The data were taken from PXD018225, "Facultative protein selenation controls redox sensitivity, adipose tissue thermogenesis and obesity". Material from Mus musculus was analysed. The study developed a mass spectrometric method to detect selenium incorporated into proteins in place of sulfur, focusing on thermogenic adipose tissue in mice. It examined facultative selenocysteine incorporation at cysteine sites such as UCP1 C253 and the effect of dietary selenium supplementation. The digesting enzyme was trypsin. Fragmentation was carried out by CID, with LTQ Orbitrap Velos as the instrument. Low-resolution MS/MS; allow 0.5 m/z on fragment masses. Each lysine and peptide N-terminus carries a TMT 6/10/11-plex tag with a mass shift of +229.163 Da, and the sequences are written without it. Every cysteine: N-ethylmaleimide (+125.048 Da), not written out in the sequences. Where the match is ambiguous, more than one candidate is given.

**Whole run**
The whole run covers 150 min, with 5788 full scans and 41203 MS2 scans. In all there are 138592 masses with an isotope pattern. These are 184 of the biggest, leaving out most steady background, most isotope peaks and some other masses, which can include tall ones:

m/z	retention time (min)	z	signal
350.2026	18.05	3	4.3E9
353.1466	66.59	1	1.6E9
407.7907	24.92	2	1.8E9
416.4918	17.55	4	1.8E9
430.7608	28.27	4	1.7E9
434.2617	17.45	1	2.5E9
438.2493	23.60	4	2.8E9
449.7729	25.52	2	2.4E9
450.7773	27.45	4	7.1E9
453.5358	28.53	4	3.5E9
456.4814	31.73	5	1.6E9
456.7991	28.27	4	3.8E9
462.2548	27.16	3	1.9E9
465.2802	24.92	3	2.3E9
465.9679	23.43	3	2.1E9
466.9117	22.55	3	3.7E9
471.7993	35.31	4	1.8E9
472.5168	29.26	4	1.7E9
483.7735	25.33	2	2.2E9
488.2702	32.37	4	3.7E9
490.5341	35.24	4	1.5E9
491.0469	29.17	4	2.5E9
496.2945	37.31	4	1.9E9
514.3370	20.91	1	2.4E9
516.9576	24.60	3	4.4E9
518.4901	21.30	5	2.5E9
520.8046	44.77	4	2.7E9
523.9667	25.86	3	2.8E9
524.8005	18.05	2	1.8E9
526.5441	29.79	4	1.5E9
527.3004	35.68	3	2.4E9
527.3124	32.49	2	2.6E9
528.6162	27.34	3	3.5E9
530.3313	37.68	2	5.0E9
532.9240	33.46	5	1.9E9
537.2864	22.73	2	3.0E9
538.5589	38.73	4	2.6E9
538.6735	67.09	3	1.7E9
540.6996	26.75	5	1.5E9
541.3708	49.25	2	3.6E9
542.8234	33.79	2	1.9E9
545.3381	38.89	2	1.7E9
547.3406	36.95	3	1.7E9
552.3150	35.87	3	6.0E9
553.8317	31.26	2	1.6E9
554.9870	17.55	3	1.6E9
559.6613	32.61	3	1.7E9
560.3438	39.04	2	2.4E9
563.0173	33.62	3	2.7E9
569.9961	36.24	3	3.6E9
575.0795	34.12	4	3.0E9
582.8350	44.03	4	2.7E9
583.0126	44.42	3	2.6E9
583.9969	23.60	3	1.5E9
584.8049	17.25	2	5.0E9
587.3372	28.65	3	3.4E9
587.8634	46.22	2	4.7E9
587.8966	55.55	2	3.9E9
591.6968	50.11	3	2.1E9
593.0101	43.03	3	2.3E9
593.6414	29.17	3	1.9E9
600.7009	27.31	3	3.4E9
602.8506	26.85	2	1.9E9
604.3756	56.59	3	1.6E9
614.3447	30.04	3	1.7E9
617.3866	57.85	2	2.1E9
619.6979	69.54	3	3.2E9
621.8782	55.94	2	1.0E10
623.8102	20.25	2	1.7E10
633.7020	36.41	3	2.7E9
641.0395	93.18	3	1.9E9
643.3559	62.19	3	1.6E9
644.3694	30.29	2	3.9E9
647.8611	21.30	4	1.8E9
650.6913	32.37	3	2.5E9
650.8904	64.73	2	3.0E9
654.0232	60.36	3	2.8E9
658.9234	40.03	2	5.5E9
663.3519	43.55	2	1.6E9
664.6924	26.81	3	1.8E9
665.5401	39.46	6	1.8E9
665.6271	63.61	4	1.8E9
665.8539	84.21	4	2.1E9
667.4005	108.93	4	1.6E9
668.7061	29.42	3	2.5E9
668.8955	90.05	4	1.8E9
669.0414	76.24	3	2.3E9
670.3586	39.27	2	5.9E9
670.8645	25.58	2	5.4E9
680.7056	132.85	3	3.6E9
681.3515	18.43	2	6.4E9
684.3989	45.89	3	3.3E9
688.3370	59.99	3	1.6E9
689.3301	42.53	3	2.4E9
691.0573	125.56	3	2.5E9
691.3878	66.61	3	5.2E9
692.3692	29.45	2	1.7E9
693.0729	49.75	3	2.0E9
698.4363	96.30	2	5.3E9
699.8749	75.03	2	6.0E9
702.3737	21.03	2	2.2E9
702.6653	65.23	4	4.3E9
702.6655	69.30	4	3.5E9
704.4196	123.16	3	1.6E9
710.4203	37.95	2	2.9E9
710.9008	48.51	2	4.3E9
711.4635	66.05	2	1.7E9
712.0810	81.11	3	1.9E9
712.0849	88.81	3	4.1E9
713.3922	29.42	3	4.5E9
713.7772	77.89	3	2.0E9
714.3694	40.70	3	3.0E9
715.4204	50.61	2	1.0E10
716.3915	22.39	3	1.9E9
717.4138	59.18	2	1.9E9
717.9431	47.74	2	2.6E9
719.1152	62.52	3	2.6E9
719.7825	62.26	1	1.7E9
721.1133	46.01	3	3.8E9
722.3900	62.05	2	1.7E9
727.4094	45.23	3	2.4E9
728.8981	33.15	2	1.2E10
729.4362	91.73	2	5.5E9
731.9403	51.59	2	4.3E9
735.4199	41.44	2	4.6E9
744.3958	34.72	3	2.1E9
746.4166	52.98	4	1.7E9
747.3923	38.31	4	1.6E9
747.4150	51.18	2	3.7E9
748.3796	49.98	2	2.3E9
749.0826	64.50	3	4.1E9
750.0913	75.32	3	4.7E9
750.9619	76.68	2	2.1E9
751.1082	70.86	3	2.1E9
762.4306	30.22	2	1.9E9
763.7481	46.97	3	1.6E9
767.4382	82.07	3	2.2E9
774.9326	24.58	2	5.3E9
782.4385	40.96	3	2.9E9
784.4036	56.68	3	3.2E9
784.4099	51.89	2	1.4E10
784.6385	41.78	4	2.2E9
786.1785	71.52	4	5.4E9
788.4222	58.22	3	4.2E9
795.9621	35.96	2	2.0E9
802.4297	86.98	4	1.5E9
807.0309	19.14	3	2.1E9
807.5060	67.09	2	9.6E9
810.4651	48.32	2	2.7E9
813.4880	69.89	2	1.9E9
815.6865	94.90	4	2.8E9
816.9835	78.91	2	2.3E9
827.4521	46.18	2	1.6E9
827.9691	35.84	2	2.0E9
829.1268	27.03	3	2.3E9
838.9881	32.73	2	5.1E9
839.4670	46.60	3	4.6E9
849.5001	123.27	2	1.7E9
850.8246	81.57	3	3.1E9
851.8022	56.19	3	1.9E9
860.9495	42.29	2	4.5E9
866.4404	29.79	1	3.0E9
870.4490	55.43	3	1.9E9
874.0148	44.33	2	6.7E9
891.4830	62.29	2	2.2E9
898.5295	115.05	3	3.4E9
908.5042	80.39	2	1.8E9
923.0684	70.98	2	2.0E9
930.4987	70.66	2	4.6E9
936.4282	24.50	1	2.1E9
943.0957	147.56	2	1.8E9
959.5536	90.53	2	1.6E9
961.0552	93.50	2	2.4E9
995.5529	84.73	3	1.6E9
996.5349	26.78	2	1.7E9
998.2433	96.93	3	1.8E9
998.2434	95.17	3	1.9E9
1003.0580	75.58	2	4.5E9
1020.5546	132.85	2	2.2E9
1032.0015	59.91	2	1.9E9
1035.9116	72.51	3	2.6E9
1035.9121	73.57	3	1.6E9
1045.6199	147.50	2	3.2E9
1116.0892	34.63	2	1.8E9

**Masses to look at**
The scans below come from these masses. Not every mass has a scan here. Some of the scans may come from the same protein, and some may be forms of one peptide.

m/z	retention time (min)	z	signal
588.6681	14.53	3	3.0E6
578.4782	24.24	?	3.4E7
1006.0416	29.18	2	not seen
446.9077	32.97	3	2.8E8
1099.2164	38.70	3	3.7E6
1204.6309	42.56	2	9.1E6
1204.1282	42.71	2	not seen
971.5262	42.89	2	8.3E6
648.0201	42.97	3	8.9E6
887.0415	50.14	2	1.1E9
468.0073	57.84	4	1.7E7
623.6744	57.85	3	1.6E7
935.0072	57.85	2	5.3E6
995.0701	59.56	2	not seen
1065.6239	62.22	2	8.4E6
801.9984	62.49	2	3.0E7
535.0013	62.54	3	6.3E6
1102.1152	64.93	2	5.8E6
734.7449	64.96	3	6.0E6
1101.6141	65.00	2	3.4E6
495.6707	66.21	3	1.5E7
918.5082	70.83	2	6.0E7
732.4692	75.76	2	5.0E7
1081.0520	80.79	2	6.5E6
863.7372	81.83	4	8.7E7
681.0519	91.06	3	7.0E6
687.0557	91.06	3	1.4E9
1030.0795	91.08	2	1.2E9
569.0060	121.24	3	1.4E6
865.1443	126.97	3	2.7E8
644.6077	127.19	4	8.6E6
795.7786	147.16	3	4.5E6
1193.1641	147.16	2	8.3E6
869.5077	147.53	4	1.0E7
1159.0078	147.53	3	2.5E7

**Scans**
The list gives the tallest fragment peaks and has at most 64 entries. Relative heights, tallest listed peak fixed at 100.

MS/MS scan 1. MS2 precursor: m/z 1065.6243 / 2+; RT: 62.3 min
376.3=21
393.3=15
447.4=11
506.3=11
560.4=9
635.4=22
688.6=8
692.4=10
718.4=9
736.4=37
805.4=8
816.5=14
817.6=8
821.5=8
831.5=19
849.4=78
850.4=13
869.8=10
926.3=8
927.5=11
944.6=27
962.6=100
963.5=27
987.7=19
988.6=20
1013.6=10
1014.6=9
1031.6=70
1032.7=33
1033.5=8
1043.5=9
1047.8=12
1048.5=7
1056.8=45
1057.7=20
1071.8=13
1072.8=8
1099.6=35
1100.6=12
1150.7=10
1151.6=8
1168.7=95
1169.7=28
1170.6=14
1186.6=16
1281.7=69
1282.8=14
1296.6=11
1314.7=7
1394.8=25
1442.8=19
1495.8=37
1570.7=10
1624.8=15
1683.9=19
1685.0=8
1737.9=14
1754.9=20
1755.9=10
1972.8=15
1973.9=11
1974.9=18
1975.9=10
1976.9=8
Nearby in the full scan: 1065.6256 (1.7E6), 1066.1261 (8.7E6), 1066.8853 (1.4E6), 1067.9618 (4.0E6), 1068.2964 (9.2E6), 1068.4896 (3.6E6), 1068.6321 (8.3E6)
Top hit: YLETLLHSQQQLAK
Probability correct: 99%
Protein: Sorting nexin-1 (Snx1, Q9WV80)
Annotation: y1 at 376.3, b1 at 393.3, y2 at 447.4, b2 at 506.3, y3 at 560.4, b3 at 635.4, b4-H2O at 718.4, b4 at 736.4, y5 at 816.5, y5 13C at 817.6, a5 at 821.5, b5-H2O at 831.5, b5 at 849.4, b5 13C at 850.4, y6-NH3 at 927.5, y6 or b6-H2O at 944.6, b6 at 962.6, b6 13C at 963.5, y7-H2O at 1013.6, y7 at 1031.6, y7 13C at 1032.7, prec-H2O++ at 1056.8, b7 at 1099.6, b7 13C at 1100.6, y8-H2O at 1150.7, y8 at 1168.7, y8 13C at 1169.7, b8 at 1186.6, y9 at 1281.7, y9 13C at 1282.8, b9-H2O at 1296.6, b9 at 1314.7, y10 at 1394.8, b10 at 1442.8, y11 at 1495.8, b11 at 1570.7, y12 at 1624.8, b12 at 1683.9, b12 13C at 1685.0, y13 or b13-NH3 at 1737.9, b13 at 1754.9, b13 13C at 1755.9

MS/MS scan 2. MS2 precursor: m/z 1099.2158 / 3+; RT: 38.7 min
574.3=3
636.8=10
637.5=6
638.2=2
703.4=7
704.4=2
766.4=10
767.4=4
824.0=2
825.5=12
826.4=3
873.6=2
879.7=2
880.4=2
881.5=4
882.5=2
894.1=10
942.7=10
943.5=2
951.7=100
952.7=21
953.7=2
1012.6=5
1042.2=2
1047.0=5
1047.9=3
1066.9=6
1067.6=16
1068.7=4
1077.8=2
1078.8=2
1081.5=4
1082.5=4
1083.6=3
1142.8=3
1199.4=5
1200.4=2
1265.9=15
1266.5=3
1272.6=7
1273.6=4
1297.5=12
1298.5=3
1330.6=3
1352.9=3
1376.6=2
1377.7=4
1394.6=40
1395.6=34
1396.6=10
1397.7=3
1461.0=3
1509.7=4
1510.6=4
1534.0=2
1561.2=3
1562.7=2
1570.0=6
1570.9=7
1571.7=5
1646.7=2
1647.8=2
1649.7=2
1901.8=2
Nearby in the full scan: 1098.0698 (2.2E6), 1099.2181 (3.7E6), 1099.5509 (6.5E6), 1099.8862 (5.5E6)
Top hit: SQEEPKDTFEHDPSESIDEFNK
Probability correct: 99%
Protein: Bcl-2-associated transcription factor 1 (Bclaf1, Q8K019)
Annotation: b3 at 574.3, b7++ at 636.8, y3 at 637.5, b4 at 703.4, b4 13C at 704.4, y4 at 766.4, y4 13C at 767.4, b10++ at 825.5, y5 at 881.5, y5 13C at 882.5, b11++ at 894.1, b12-H2O++ at 942.7, b12++ at 951.7, y15++ at 1012.6, y7 at 1081.5, b18++ at 1265.9, b7 at 1272.6, b7 13C at 1273.6, y9 at 1297.5, y9 13C at 1298.5, y10-H2O at 1376.6, y10-NH3 at 1377.7, y10 at 1394.6, y10 13C at 1395.6, y11 at 1509.7, y11 13C at 1510.6, y12 at 1646.7, y12 13C at 1647.8, b10 at 1649.7, b12 at 1901.8

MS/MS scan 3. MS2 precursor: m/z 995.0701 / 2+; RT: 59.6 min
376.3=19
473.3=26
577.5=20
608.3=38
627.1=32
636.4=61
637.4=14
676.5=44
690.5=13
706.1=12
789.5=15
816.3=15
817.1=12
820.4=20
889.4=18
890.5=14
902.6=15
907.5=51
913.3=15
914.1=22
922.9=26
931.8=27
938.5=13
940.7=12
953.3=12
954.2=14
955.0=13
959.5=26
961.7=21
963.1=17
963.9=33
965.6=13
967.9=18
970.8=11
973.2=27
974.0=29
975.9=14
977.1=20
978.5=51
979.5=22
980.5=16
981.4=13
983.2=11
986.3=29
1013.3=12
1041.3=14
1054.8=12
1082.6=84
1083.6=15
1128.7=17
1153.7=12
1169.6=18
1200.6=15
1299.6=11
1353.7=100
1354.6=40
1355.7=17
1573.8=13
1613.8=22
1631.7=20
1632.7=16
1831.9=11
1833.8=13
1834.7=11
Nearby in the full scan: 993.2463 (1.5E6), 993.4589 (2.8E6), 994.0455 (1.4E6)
Top hit: WGYPSSPPVVNTVK
Probability correct: 99%
Protein: Carboxylesterase 1D (Ces1d, Q8VCT4)
Annotation: y1 at 376.3, b2 at 473.3, a3 at 608.3, b3 at 636.4, b3 13C at 637.4, y4 at 690.5, y5 at 789.5, b5 at 820.4, b6-H2O at 889.4, b6 at 907.5, prec-H2O++ at 986.3, y8 at 1082.6, y8 13C at 1083.6, y9 at 1169.6, b9 at 1200.6, b10 at 1299.6, y11 at 1353.7, y11 13C at 1354.6, y13 at 1573.8, b13 at 1613.8

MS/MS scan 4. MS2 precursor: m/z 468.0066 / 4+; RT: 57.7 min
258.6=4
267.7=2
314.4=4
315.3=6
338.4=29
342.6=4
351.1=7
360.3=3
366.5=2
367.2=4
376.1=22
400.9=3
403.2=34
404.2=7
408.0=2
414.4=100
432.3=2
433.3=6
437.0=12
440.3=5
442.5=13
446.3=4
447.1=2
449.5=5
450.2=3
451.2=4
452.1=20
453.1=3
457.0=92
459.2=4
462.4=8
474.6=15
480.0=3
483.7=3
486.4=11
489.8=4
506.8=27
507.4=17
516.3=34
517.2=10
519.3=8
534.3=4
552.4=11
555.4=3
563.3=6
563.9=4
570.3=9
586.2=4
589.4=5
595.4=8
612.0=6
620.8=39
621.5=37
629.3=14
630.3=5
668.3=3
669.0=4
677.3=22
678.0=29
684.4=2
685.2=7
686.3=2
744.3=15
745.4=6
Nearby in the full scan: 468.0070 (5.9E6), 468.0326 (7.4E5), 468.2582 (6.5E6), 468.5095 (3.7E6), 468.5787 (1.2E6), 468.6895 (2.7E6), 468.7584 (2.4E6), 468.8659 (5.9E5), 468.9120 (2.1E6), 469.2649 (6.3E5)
Top hit: FLNRHDLDLICR
Probability correct: 95%
Protein: Serine/threonine-protein phosphatase PP1-beta catalytic subunit (Ppp1cb, P62141)
Annotation: b6+++ at 338.4, b7+++ at 376.1, y2 at 403.2, y2 13C at 404.2, b8+++ at 414.4, b9+++ at 452.1, b6++ at 506.8, y3 at 516.3, y3 13C at 517.2, b8++ at 620.8, y4 at 629.3, y4 13C at 630.3, b9++ at 677.3, y5 at 744.3, y5 13C at 745.4

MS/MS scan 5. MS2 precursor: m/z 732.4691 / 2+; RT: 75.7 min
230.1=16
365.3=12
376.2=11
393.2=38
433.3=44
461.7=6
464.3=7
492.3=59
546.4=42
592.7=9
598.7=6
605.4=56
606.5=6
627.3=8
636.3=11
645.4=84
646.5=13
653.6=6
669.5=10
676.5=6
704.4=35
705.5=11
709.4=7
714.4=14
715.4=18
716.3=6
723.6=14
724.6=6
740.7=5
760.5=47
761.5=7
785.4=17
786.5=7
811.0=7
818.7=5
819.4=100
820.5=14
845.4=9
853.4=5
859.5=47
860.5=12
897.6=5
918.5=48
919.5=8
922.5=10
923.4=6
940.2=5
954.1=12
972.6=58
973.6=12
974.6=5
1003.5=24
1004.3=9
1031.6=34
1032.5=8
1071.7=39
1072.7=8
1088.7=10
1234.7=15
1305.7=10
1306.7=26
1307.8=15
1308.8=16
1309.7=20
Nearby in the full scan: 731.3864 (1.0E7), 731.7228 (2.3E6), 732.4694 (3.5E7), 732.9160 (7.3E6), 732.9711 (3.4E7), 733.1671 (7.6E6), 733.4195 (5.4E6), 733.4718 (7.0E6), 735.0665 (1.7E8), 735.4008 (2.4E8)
Top hit: YVIVDVIGK
Probability correct: 99%
Protein: Acetyl-CoA carboxylase 2 (Acacb, E9Q4Z2)
Annotation: a1 at 365.3, y1 at 376.2, b1 at 393.2, y2 at 433.3, a2 at 464.3, b2 at 492.3, y3 at 546.4, b3 at 605.4, b3 13C at 606.5, y4 at 645.4, y4 13C at 646.5, a4 at 676.5, b4 at 704.4, b4 13C at 705.5, prec-H2O++ at 723.6, y5 at 760.5, y5 13C at 761.5, b5 at 819.4, b5 13C at 820.5, y6 at 859.5, y6 13C at 860.5, b6 at 918.5, b6 13C at 919.5, y7 at 972.6, y7 13C at 973.6, b7 at 1031.6, b7 13C at 1032.5, y8 at 1071.7, y8 13C at 1072.7, b8 at 1088.7

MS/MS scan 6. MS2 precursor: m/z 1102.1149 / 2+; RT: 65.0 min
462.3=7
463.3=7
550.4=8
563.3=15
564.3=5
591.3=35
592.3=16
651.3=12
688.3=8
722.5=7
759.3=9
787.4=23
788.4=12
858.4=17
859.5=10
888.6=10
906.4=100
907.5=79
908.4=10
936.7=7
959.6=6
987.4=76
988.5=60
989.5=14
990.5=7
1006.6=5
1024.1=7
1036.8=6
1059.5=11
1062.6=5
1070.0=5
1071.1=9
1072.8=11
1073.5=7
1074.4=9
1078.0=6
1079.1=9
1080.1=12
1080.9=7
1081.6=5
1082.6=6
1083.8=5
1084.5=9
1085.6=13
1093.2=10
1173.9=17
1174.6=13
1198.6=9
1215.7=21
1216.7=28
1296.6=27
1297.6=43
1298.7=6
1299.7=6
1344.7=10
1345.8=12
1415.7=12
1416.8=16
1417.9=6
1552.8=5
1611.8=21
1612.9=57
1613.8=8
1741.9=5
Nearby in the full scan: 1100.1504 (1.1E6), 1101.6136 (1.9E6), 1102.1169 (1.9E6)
Top hit: TMEPVAELPVPSATSSK with an M+1 precursor
Probability correct: 99%
Protein: DNA-directed RNA polymerase I subunit RPA34 (Polr1g, Q76KJ5)
Annotation: b2 at 462.3, y3 at 550.4, a3 at 563.3, b3 at 591.3, b3 13C at 592.3, y4 at 651.3, b4 at 688.3, y5 at 722.5, a5 at 759.3, b5 at 787.4, b5 13C at 788.4, b6 at 858.4, b6 13C at 859.5, y7 at 906.4, y16++ at 936.7, a7 at 959.6, b7 at 987.4, b7 13C at 988.5, b8-H2O at 1082.6, y9-H2O at 1084.5, y9-NH3 at 1085.6, y10-NH3 at 1198.6, y10 at 1215.7, b10 at 1296.6, y11 at 1344.7, y12 at 1415.7, y14 at 1611.8

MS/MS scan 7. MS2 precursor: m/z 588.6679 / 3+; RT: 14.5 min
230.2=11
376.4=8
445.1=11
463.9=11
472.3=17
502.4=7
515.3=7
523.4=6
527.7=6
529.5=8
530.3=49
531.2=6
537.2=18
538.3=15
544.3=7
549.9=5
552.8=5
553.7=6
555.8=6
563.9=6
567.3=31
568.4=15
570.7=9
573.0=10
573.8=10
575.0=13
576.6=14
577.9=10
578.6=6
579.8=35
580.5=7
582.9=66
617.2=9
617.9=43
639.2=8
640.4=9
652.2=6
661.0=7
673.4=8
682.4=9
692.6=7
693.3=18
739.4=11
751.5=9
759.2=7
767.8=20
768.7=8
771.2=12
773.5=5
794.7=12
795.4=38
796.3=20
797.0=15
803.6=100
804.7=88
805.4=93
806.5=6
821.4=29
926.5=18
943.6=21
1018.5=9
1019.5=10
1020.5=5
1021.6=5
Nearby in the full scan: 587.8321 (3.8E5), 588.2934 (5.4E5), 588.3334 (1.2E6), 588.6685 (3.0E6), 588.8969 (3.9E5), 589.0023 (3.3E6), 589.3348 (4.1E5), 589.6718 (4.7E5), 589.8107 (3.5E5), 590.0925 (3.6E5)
Top hit: GNEYQPSNIKR
Probability correct: 99%
Protein: Large ribosomal subunit protein bL34m (Mrpl34, Q99N91)
Annotation: y6++ at 472.3, a3 at 502.4, y2-NH3 at 515.3, b3 at 530.3, b3 13C at 531.2, prec-H2O+++ at 582.9, b9++ at 617.2, y8++ at 617.9, y9++ at 682.4, b4 at 693.3, y10++ at 739.4, b10++ at 795.4, b5 at 821.4, y6 at 943.6

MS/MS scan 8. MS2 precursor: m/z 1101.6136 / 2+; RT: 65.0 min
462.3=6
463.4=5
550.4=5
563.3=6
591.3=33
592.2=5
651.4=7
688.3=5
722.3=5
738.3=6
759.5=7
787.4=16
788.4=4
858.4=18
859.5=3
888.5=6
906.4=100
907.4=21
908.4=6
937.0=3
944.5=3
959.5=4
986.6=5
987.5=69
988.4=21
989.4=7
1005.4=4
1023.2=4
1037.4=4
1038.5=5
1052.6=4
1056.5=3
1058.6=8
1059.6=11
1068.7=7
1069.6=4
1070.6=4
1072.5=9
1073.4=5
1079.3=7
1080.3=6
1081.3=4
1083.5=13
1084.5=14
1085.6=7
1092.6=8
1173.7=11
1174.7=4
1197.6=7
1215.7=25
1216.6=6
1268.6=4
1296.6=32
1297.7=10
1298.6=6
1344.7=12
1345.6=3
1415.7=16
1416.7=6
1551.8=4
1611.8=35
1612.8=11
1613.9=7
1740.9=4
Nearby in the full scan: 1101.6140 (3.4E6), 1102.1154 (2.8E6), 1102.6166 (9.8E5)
Top hit: TMEPVAELPVPSATSSK
Probability correct: 99%
Protein: DNA-directed RNA polymerase I subunit RPA34 (Polr1g, Q76KJ5)
Annotation: b2 at 462.3, y3 at 550.4, a3 at 563.3, b3 at 591.3, b3 13C at 592.2, y4 at 651.4, b4 at 688.3, y5 at 722.3, b5 at 787.4, b5 13C at 788.4, b6 at 858.4, b6 13C at 859.5, y7-H2O at 888.5, y7 at 906.4, y7 13C at 907.4, a7 at 959.5, b7 at 987.5, b7 13C at 988.4, y8 at 1005.4, a8 at 1072.5, b8-NH3 at 1083.5, y9-H2O at 1084.5, prec-H2O++ at 1092.6, y10 at 1215.7, y10 13C at 1216.6, b10 at 1296.6, b10 13C at 1297.7, y11 at 1344.7, y11 13C at 1345.6, y12 at 1415.7, y12 13C at 1416.7, b13 at 1551.8, y14 at 1611.8, y14 13C at 1612.8, y15 at 1740.9

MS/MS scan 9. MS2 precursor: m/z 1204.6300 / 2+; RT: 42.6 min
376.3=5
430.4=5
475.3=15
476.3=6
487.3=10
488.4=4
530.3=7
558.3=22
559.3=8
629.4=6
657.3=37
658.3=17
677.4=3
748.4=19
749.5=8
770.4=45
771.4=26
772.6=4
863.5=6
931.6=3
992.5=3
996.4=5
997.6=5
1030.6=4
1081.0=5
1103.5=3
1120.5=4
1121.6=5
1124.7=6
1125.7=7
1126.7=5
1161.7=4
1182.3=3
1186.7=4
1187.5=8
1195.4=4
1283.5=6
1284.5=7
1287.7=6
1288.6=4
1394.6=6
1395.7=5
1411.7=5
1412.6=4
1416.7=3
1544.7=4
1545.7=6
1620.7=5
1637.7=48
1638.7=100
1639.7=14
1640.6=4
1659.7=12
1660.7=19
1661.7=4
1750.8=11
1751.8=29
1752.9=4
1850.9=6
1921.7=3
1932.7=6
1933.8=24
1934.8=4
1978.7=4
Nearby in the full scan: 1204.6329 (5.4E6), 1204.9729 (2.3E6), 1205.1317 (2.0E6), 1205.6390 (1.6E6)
Top hit: EAGAVLPEQYQEDASDVK with an M+1 precursor
Probability correct: 80%
Alternatives: EAGAVLPEQYQ[Deamidated]EDASDVK (10%); EAGAVLPEQ[Deamidated]YQEDASDVK (5%)
Protein: Suppressor of IKBKE 1 (Sike1, Q9CPR7)
Annotation (first sequence): y1 at 376.3, y2 at 475.3, y2 13C at 476.3, b3 at 487.3, b3 13C at 488.4, a4 at 530.3, b4 at 558.3, b4 13C at 559.3, a5 at 629.4, b5 at 657.3, b5 13C at 658.3, y4 at 677.4, y5 at 748.4, y5 13C at 749.5, b6 at 770.4, b6 13C at 771.4, y6 at 863.5, y7 at 992.5, b8 at 996.4, y8-NH3 at 1103.5, y8 at 1120.5, b9 at 1124.7, y9 at 1283.5, b10 at 1287.7, b10 13C at 1288.6, y10-NH3 at 1394.6, y10-NH3 13C at 1395.7, y10 at 1411.7, y10 13C at 1412.6, b12 at 1544.7, y12-NH3 at 1620.7, y12 at 1637.7, b13 at 1659.7, y13 at 1750.8, b16 at 1932.7

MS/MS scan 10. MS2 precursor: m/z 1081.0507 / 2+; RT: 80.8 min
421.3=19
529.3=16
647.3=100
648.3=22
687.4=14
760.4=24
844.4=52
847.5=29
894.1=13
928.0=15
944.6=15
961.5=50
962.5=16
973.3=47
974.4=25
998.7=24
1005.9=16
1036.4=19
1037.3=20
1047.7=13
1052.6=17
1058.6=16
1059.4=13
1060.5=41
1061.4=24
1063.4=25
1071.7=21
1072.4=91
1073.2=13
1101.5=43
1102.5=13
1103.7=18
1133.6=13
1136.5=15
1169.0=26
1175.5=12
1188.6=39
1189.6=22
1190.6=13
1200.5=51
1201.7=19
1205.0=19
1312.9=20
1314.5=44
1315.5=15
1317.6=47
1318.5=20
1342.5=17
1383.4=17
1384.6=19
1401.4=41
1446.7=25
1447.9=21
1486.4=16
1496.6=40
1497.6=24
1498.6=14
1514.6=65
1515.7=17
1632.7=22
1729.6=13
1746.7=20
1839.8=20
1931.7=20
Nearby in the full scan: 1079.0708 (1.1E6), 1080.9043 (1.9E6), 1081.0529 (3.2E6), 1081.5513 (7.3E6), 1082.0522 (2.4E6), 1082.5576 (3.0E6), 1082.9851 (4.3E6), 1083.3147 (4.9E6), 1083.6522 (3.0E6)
Top hit: GQNWEEQVNSLPEVFR
Probability correct: 99%
Protein: Protein-L-histidine N-pros-methyltransferase (Mettl9, Q9EPL4)
Annotation: y3 at 421.3, b3 at 529.3, y5 at 647.3, y5 13C at 648.3, a4 at 687.4, y6 at 760.4, b5 at 844.4, y7 at 847.5, y8 at 961.5, y8 13C at 962.5, b6 at 973.3, b6 13C at 974.4, y9 at 1060.5, y9 13C at 1061.4, prec-H2O++ at 1072.4, b7 at 1101.5, b7 13C at 1102.5, y10 at 1188.6, y10 13C at 1189.6, b8 at 1200.5, b8 13C at 1201.7, b9 at 1314.5, b9 13C at 1315.5, y11 at 1317.6, y11 13C at 1318.5, b10-NH3 at 1384.6, y12 at 1446.7, y12 13C at 1447.9, b11-H2O at 1496.6, b11-H2O 13C at 1497.6, b11 at 1514.6, b11 13C at 1515.7, y13 at 1632.7, y14 at 1746.7, b14 at 1839.8

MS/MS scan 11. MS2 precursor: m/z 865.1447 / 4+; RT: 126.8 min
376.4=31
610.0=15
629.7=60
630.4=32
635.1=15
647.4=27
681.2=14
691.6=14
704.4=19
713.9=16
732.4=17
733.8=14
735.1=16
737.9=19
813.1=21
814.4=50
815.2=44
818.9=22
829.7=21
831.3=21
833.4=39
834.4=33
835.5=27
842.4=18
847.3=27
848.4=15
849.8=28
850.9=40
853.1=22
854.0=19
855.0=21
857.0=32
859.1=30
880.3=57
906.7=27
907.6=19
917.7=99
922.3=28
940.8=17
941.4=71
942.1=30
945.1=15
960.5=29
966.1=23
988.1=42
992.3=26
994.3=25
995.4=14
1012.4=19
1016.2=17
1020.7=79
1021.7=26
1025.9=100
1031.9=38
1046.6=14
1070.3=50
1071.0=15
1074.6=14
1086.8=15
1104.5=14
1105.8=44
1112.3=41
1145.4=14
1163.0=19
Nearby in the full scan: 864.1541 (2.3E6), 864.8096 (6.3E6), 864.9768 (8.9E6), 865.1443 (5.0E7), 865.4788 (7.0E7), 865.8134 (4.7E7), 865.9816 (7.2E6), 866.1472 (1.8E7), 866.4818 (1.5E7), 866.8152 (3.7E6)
Top hit: unknown

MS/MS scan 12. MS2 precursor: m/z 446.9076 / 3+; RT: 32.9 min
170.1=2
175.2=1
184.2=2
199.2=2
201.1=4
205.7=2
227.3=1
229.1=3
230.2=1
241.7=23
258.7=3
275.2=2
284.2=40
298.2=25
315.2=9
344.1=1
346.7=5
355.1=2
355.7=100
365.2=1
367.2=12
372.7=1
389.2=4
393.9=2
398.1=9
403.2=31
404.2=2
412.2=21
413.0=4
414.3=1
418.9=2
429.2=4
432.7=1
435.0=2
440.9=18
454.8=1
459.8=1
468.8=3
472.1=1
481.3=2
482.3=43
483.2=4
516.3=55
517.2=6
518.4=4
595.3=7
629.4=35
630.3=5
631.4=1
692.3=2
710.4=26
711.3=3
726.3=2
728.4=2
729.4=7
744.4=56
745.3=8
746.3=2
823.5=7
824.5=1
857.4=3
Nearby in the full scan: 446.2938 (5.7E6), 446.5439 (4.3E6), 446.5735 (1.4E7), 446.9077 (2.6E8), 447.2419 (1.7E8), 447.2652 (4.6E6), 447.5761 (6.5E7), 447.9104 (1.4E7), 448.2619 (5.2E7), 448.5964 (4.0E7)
Against scan 4, the neutral mass is about 530.30 Da lighter. Shared peaks include that scan's y2, y3, y4 and y5. Shifted by that mass, divided by the ion's charge: scan 4's b6++ to 241.7 (b2++ here), b8++ to 355.7 (b4++ here), b9++ to 412.2 (b5++ here).
Top hit: HDLDLICR
Probability correct: 99%
Protein: Serine/threonine-protein phosphatase PP1-beta catalytic subunit (Ppp1cb, P62141) (or a close relative)
Annotation: b2++ at 241.7, y3++ at 258.7, b3++ at 298.2, y4++ at 315.2, b4-H2O++ at 346.7, b4++ at 355.7, b1 at 367.2, y2 at 403.2, y2 13C at 404.2, b5++ at 412.2, y6++ at 429.2, prec-H2O+++ at 440.9, b6++ at 468.8, b2 at 482.3, b2 13C at 483.2, y3 at 516.3, y3 13C at 517.2, b3 at 595.3, y4 at 629.4, y4 13C at 630.3, b4-H2O at 692.3, b4 at 710.4, b4 13C at 711.3, y5 at 744.4, y5 13C at 745.3, b5 at 823.5, b5 13C at 824.5, y6 at 857.4

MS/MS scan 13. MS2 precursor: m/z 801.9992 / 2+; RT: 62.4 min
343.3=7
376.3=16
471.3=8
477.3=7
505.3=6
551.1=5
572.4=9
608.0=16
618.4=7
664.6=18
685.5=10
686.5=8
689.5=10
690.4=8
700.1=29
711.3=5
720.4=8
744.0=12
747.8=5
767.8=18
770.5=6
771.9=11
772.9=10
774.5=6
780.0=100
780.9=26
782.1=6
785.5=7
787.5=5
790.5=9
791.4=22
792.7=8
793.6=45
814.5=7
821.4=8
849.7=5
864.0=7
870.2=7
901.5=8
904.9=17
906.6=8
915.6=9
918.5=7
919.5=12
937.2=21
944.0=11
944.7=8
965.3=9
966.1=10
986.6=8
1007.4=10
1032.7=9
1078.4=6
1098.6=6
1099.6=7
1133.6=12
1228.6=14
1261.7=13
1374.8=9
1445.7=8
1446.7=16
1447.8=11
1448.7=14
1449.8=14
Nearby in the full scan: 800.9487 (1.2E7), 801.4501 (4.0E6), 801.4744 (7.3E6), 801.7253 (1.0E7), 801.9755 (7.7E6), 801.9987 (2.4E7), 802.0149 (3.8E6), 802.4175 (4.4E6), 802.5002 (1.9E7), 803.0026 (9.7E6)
Top hit: LQTLQTALEK
Probability correct: 99%
Protein: Homeobox protein cut-like 1 (Cux1, P53564)
Annotation: b1 at 343.3, y1 at 376.3, b2 at 471.3, y2 at 505.3, b3 at 572.4, y3 at 618.4, b4 at 685.5, y4 at 689.5, a5 at 785.5, y5 at 790.5, y6-NH3 at 901.5, y6 at 918.5, b8 at 1098.6

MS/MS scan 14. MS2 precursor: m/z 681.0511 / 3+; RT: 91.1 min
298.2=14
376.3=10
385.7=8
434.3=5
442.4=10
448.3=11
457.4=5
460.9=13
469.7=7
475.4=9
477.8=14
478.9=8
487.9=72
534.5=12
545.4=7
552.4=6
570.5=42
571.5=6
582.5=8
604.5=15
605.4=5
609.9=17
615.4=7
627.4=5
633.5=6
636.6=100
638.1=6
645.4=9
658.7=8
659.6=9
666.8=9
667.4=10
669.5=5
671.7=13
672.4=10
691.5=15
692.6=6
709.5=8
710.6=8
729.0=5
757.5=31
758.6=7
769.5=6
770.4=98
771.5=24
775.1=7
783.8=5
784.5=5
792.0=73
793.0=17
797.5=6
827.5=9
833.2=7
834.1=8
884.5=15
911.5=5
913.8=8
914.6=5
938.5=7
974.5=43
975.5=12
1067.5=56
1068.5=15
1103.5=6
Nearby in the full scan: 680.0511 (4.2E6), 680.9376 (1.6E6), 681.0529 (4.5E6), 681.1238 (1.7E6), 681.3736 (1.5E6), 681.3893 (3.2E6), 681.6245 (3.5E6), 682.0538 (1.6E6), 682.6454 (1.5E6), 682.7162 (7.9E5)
Top hit: FAPPQPAEPWS[Dehydrated]FVK
Probability correct: 60%
Protein: Carboxylesterase 1D (Ces1d, Q8VCT4) (or a close relative), if the peptide is right
Annotation: y1 at 376.3, b5++ at 385.7, b2 at 448.3, y2-H2O at 457.4, b7-H2O++ at 460.9, y2 at 475.4, y6++ at 487.9, b8++ at 534.5, b3 at 545.4, y7++ at 552.4, y9-H2O++ at 627.4, y9++ at 636.6, b10-H2O++ at 666.8, y4 at 691.5, y4 13C at 692.6, b5 at 770.4, b5 13C at 771.5, b12-H2O++ at 775.1, y12++ at 797.5, b7 at 938.5, y6 at 974.5, y6 13C at 975.5, b8 at 1067.5, b8 13C at 1068.5, y7 at 1103.5

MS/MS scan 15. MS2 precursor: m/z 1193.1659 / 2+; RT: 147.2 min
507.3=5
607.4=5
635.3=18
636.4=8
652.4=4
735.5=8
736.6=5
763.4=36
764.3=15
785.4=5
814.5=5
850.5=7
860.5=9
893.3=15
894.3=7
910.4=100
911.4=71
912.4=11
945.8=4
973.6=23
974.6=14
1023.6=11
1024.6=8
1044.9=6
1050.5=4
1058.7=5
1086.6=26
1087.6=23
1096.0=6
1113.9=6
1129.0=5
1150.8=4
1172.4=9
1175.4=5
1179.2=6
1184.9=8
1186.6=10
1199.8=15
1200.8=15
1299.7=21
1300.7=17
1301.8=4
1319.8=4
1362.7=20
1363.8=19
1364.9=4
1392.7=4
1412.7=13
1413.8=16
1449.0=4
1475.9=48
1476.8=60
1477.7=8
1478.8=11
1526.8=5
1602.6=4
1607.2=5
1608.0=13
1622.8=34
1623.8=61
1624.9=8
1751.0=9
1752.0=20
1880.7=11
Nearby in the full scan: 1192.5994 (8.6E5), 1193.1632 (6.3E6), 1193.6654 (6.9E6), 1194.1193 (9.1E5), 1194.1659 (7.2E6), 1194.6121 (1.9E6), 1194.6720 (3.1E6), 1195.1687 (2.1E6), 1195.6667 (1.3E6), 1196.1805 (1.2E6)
Top hit: LYEQPILIYIPPCAELR
Probability correct: 99%
Protein: Acetyl-CoA carboxylase 2 (Acacb, E9Q4Z2)
Annotation: a3 at 607.4, b3 at 635.3, b3 13C at 636.4, a4 at 735.5, b4 at 763.4, b4 13C at 764.3, b5 at 860.5, y7-NH3 at 893.3, y7-NH3 13C at 894.3, y7 at 910.4, y7 13C at 911.4, b6 at 973.6, b6 13C at 974.6, y8 at 1023.6, y8 13C at 1024.6, a7 at 1058.7, b7 at 1086.6, prec-NH3++ at 1184.9, y9 at 1186.6, b8 at 1199.8, y10 at 1299.7, y10 13C at 1300.7, b9 at 1362.7, b9 13C at 1363.8, y11 at 1412.7, b10 at 1475.9, y13 at 1622.8, y14 at 1751.0

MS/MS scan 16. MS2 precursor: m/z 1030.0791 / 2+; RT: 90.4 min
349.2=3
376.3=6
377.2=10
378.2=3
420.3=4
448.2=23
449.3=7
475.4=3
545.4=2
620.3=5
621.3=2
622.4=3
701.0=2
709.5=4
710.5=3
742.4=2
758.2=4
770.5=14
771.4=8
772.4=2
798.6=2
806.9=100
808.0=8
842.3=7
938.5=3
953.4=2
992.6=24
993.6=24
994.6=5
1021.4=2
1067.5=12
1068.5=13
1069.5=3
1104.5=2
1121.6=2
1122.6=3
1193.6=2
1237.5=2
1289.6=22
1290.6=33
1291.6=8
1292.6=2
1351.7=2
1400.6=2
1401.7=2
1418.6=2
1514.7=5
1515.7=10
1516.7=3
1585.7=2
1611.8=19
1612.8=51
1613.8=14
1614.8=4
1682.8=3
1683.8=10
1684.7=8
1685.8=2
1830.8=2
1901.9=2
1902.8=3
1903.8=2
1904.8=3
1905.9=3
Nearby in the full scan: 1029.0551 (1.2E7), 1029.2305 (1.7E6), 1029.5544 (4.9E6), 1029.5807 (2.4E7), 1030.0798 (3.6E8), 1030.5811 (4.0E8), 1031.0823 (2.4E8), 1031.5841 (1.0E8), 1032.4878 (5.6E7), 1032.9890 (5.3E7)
Top hit: FAPPQPAEPWSFVK
Probability correct: 99%
Protein: Carboxylesterase 1D (Ces1d, Q8VCT4) (or a close relative)
Annotation: a1 at 349.2, y1 at 376.3, b1 at 377.2, b1 13C at 378.2, a2 at 420.3, b2 at 448.2, b2 13C at 449.3, y2 at 475.4, b3 at 545.4, y3 at 622.4, a5 at 742.4, y11++ at 758.2, b5 at 770.5, b5 13C at 771.4, y12++ at 806.9, b7 at 938.5, y6 at 992.6, b8 at 1067.5, y7-NH3 at 1104.5, y7 at 1121.6, y9 at 1289.6, y11 at 1514.7, y12 at 1611.8, y13 at 1682.8, b13 at 1683.8, b13 13C at 1684.7

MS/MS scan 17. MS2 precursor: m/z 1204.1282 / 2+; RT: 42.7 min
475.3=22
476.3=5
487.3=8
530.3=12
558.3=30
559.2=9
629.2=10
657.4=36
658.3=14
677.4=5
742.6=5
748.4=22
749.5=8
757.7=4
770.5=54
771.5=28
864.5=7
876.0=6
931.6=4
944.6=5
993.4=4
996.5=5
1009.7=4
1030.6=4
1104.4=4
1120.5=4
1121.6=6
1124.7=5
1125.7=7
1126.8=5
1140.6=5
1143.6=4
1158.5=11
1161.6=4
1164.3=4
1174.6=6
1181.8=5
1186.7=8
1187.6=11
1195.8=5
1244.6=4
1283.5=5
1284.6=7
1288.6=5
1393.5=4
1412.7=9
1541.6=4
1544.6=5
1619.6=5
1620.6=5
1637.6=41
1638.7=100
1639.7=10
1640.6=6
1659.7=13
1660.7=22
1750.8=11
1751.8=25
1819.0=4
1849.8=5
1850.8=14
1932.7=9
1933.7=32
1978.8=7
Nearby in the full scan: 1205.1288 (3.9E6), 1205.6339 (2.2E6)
Top hit: EAGAVLPEQYQEDASDVK
Probability correct: 99%
Protein: Suppressor of IKBKE 1 (Sike1, Q9CPR7)
Annotation: y2 at 475.3, y2 13C at 476.3, b3 at 487.3, a4 at 530.3, b4 at 558.3, b4 13C at 559.2, a5 at 629.2, b5 at 657.4, b5 13C at 658.3, y4 at 677.4, a6 at 742.6, y5 at 748.4, y5 13C at 749.5, b6 at 770.5, b6 13C at 771.5, y13++ at 876.0, b8 at 996.5, y8 at 1120.5, b9 at 1124.7, y9 at 1283.5, b12 at 1544.6, y12 at 1637.6, b13 at 1659.7, y13 at 1750.8, y14 at 1849.8, b16 at 1932.7

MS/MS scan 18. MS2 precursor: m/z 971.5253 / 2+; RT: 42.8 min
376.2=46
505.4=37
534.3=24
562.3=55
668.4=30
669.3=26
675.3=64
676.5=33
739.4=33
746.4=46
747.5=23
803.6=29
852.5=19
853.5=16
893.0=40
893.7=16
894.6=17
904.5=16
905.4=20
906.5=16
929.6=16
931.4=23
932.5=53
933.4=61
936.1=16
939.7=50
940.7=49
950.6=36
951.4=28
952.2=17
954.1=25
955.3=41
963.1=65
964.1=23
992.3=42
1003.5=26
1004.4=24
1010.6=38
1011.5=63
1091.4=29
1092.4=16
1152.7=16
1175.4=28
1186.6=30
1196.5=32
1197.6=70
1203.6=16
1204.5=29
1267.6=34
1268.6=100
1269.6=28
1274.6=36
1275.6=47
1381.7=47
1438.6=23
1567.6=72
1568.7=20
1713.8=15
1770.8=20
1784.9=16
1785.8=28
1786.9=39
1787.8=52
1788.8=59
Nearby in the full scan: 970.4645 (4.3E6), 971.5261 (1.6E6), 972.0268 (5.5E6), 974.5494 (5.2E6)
Top hit: GSGMIAGEASLAYEK
Probability correct: 99%
Protein: Acetyl-CoA carboxylase 2 (Acacb, E9Q4Z2)
Annotation: y1 at 376.2, y2 at 505.4, a4 at 534.3, b4 at 562.3, y3 at 668.4, b5 at 675.3, y4 at 739.4, b6 at 746.4, b6 13C at 747.5, y5 at 852.5, a8 at 904.5, b8 at 932.5, y6 at 939.7, b9 at 1003.5, y7 at 1010.6, y9 at 1196.5, b11 at 1203.6, y10 at 1267.6, b12 at 1274.6

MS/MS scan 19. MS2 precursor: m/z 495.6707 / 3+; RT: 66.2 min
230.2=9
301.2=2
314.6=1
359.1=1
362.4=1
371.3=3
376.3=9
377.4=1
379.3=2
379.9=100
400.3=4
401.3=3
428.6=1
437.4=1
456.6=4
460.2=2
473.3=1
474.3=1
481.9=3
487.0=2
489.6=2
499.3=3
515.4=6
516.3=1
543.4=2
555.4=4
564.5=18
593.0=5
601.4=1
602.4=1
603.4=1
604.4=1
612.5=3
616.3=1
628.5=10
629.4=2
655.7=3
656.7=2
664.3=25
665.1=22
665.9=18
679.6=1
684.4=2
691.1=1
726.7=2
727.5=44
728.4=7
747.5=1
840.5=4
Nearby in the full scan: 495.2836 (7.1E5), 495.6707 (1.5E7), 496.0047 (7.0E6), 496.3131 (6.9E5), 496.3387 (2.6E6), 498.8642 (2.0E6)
Top hit: AVVLDLLRK
Probability correct: 99%
Protein: Acetyl-CoA carboxylase 2 (Acacb, E9Q4Z2)
Annotation: b1 at 301.2, y1 at 376.3, y1 13C at 377.4, y4++ at 379.9, b2 at 400.3, b3 at 499.3, y2-NH3 at 515.4, y2-NH3 13C at 516.3, y7++ at 543.4, b8++ at 555.4, y8++ at 593.0, b4 at 612.5, y3-NH3 at 628.5, y3-NH3 13C at 629.4, b5 at 727.5, b5 13C at 728.4, b6 at 840.5

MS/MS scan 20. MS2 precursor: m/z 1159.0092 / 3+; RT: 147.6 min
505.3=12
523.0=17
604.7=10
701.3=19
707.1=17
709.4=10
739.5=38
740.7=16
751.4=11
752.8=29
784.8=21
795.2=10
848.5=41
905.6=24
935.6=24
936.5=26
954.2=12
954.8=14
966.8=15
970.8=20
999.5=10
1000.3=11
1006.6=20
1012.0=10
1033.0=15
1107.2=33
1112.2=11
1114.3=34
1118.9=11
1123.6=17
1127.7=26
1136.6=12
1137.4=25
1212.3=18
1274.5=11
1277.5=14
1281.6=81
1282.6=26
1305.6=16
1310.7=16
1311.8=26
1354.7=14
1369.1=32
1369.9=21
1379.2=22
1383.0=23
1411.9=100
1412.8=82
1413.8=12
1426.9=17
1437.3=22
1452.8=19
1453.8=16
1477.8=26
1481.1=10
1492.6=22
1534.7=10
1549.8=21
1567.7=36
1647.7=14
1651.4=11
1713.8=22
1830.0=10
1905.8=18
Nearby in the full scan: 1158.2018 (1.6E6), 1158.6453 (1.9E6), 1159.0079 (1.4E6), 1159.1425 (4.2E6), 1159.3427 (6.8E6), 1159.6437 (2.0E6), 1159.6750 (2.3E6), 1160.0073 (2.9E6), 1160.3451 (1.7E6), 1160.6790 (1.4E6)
Top hit: YVNLEGFTQPVAVFLGVPFAKPPLGSLR
Probability correct: 90%
Protein: Carboxylesterase 1D (Ces1d, Q8VCT4)
Annotation: y7 at 739.5, y7 13C at 740.7, y13++ at 784.8, b5 at 848.5, b6 at 905.6, b15++ at 954.8, b8-NH3 at 1136.6, y21++ at 1212.3, b9 at 1281.6, b9 13C at 1282.6, b21++ at 1369.1, y24++ at 1379.2, y11 at 1411.9, y11 13C at 1412.8, b11 at 1477.8, y26++ at 1492.6, b27++ at 1651.4

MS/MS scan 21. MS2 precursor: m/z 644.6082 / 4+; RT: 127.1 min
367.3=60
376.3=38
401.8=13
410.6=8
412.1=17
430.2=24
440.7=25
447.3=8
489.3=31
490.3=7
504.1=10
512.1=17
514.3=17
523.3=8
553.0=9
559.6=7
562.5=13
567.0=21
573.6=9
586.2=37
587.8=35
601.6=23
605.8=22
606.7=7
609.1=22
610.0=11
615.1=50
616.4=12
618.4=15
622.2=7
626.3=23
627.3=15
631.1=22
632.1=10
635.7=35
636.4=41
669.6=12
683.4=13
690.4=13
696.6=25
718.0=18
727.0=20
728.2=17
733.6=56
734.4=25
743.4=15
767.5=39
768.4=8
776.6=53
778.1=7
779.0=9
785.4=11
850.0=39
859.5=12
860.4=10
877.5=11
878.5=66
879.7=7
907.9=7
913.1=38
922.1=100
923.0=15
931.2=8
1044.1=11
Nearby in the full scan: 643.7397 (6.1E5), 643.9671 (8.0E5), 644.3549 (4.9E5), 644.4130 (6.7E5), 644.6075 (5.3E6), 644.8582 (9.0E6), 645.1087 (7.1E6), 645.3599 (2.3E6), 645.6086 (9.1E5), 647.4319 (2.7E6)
Top hit: AVIGDHGD[Dehydrated]EIFSVFGSPFLK
Probability correct: 45%
Alternatives: AVIGDHGDE[Dehydrated]IFSVFGSPFLK (20%); AVIGD[Dehydrated]HGDEIFSVFGSPFLK (20%)
Protein: Carboxylesterase 1D (Ces1d, Q8VCT4)
Annotation (first sequence): y4++ at 367.3, y1 at 376.3, y2 at 489.3, y2 13C at 490.3, y8++ at 562.5, y3-H2O at 618.4, y3 at 636.4, y16+++ at 669.6, b11++ at 683.4, b12-H2O++ at 718.0, b12++ or y11-H2O++ at 727.0, y4 at 733.6, b13-H2O++ at 767.5, b13++ at 776.6, b14++ at 850.0, y6-H2O at 859.5, y6 or y14++ at 877.5, b15++ at 878.5, b16-H2O++ at 913.1, b16++ at 922.1, b18++ at 1044.1

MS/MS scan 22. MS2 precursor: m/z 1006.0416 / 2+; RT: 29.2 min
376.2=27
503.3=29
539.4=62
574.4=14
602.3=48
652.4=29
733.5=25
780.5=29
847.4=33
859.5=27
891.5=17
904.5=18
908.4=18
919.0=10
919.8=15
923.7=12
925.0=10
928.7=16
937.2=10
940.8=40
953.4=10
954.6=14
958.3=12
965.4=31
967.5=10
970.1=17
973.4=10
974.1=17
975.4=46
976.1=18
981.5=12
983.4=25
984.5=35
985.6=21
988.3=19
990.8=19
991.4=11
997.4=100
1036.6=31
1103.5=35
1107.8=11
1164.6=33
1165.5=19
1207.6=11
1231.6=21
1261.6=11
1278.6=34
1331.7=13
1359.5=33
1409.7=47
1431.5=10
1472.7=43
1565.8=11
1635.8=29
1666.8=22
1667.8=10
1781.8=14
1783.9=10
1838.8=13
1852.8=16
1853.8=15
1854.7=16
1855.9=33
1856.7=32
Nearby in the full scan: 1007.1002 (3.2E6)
Top hit: DTGVMNGAQQQIYK
Probability correct: 99%
Protein: FAST kinase domain-containing protein 1, mitochondrial (Fastkd1, Q6DI86)
Annotation: y1 at 376.2, b3 at 503.3, y2 at 539.4, a4 at 574.4, b4 at 602.3, y3 at 652.4, b5 at 733.5, y4 at 780.5, b6 at 847.4, y5-NH3 at 891.5, b7 at 904.5, y5 at 908.4, b8 at 975.4, prec-H2O++ at 997.4, y6 at 1036.6, b9 at 1103.5, y8 at 1164.6, y8 13C at 1165.5, b10 at 1231.6, y9-NH3 at 1261.6, y9 at 1278.6, b11 at 1359.5, y10 at 1409.7, b12 at 1472.7, y12 at 1565.8, b13 at 1635.8, y13 at 1666.8, y13 13C at 1667.8

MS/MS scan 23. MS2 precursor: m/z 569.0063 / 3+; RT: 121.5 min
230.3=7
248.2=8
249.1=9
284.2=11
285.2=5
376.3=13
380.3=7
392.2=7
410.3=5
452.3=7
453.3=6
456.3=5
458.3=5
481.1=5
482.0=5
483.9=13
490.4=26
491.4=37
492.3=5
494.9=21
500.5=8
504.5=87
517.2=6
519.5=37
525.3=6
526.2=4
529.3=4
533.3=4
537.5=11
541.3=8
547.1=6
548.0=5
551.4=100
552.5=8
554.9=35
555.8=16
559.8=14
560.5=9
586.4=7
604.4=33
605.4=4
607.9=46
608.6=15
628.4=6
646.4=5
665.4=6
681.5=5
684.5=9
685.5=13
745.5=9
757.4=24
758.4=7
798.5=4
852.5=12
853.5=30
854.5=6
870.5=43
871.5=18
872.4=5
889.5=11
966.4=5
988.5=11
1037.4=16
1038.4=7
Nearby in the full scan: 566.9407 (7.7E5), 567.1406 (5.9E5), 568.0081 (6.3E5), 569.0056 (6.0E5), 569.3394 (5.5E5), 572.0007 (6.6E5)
Top hit: MATLVQDILDK
Probability correct: 90%
Protein: Transferrin receptor protein 2 (Tfr2, Q9JKX3)
Annotation: y1 at 376.3, y2 at 491.4, y2 13C at 492.3, b7++ at 494.9, b3 at 533.3, b8++ at 551.4, y3-H2O at 586.4, y3 at 604.4, y3 13C at 605.4, b9++ at 607.9, b4 at 646.4, b10++ at 665.4, b5 at 745.5, b7 at 988.5

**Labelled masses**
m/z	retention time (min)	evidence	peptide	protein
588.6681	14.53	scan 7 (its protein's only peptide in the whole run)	GNEYQPSNIKR	Mrpl34 (rests on one peptide)
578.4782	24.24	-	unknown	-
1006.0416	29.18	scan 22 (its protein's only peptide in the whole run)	DTGVMNGAQQQIYK	Fastkd1 (rests on one peptide)
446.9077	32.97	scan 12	HDLDLICR	Ppp1cb (or a close relative)
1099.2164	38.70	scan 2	SQEEPKDTFEHDPSESIDEFNK	Bclaf1
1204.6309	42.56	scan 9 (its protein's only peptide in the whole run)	EAGAVLPEQYQEDASDVK with an M+1 precursor (uncertain)	Sike1 (rests on one peptide)
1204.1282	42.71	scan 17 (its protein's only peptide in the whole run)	EAGAVLPEQYQEDASDVK	Sike1 (rests on one peptide)
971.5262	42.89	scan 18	GSGMIAGEASLAYEK	Acacb
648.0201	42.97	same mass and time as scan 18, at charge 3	GSGMIAGEASLAYEK	Acacb
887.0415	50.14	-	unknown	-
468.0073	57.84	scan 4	FLNRHDLDLICR	Ppp1cb
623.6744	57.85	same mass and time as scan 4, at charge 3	FLNRHDLDLICR	Ppp1cb
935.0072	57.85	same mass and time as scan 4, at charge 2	FLNRHDLDLICR	Ppp1cb
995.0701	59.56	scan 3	WGYPSSPPVVNTVK	Ces1d
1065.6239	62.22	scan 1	YLETLLHSQQQLAK	Snx1
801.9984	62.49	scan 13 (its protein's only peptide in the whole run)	LQTLQTALEK	Cux1 (rests on one peptide)
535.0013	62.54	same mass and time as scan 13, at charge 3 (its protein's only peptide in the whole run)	LQTLQTALEK	Cux1 (rests on one peptide)
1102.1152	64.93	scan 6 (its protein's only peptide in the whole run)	TMEPVAELPVPSATSSK with an M+1 precursor	Polr1g (rests on one peptide)
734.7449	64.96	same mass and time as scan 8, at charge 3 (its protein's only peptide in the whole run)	TMEPVAELPVPSATSSK	Polr1g (rests on one peptide)
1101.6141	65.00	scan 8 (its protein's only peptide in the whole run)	TMEPVAELPVPSATSSK	Polr1g (rests on one peptide)
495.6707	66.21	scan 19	AVVLDLLRK	Acacb
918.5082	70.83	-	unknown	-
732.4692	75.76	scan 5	YVIVDVIGK	Acacb
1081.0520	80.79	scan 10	GQNWEEQVNSLPEVFR	Mettl9
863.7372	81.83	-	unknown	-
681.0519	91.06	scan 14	FAPPQPAEPWS[Dehydrated]FVK (uncertain)	Ces1d (or a close relative), if the peptide is right
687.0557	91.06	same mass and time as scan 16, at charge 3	FAPPQPAEPWSFVK	Ces1d (or a close relative)
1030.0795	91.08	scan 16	FAPPQPAEPWSFVK	Ces1d (or a close relative)
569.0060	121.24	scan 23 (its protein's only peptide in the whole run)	MATLVQDILDK	Tfr2 (rests on one peptide)
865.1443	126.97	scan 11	unknown	-
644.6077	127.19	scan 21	AVIGDHGD[Dehydrated]EIFSVFGSPFLK (site uncertain)	Ces1d
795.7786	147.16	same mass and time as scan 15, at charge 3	LYEQPILIYIPPCAELR	Acacb
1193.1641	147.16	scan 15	LYEQPILIYIPPCAELR	Acacb
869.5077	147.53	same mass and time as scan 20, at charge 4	YVNLEGFTQPVAVFLGVPFAKPPLGSLR	Ces1d
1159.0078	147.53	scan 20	YVNLEGFTQPVAVFLGVPFAKPPLGSLR	Ces1d

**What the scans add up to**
- Scans 3, 16, 20 and 21: 4 peptides of Carboxylesterase 1D (Ces1d, Q8VCT4). These scans cover residues 17-30, 37-78 and 461-480 of its 565 residues. 1 of the peptides could also come from a close relative. Scan 14 may belong here too.
- Scans 4 and 12: 2 peptides of Serine/threonine-protein phosphatase PP1-beta catalytic subunit (Ppp1cb, P62141). These scans cover residues 234-245 of its 327 residues. 1 of the peptides could also come from a close relative.
- Scans 5, 15, 18 and 19: 4 peptides of Acetyl-CoA carboxylase 2 (Acacb, E9Q4Z2). These scans cover residues 1118-1126, 1881-1889, 1900-1914 and 2174-2190 of its 2448 residues.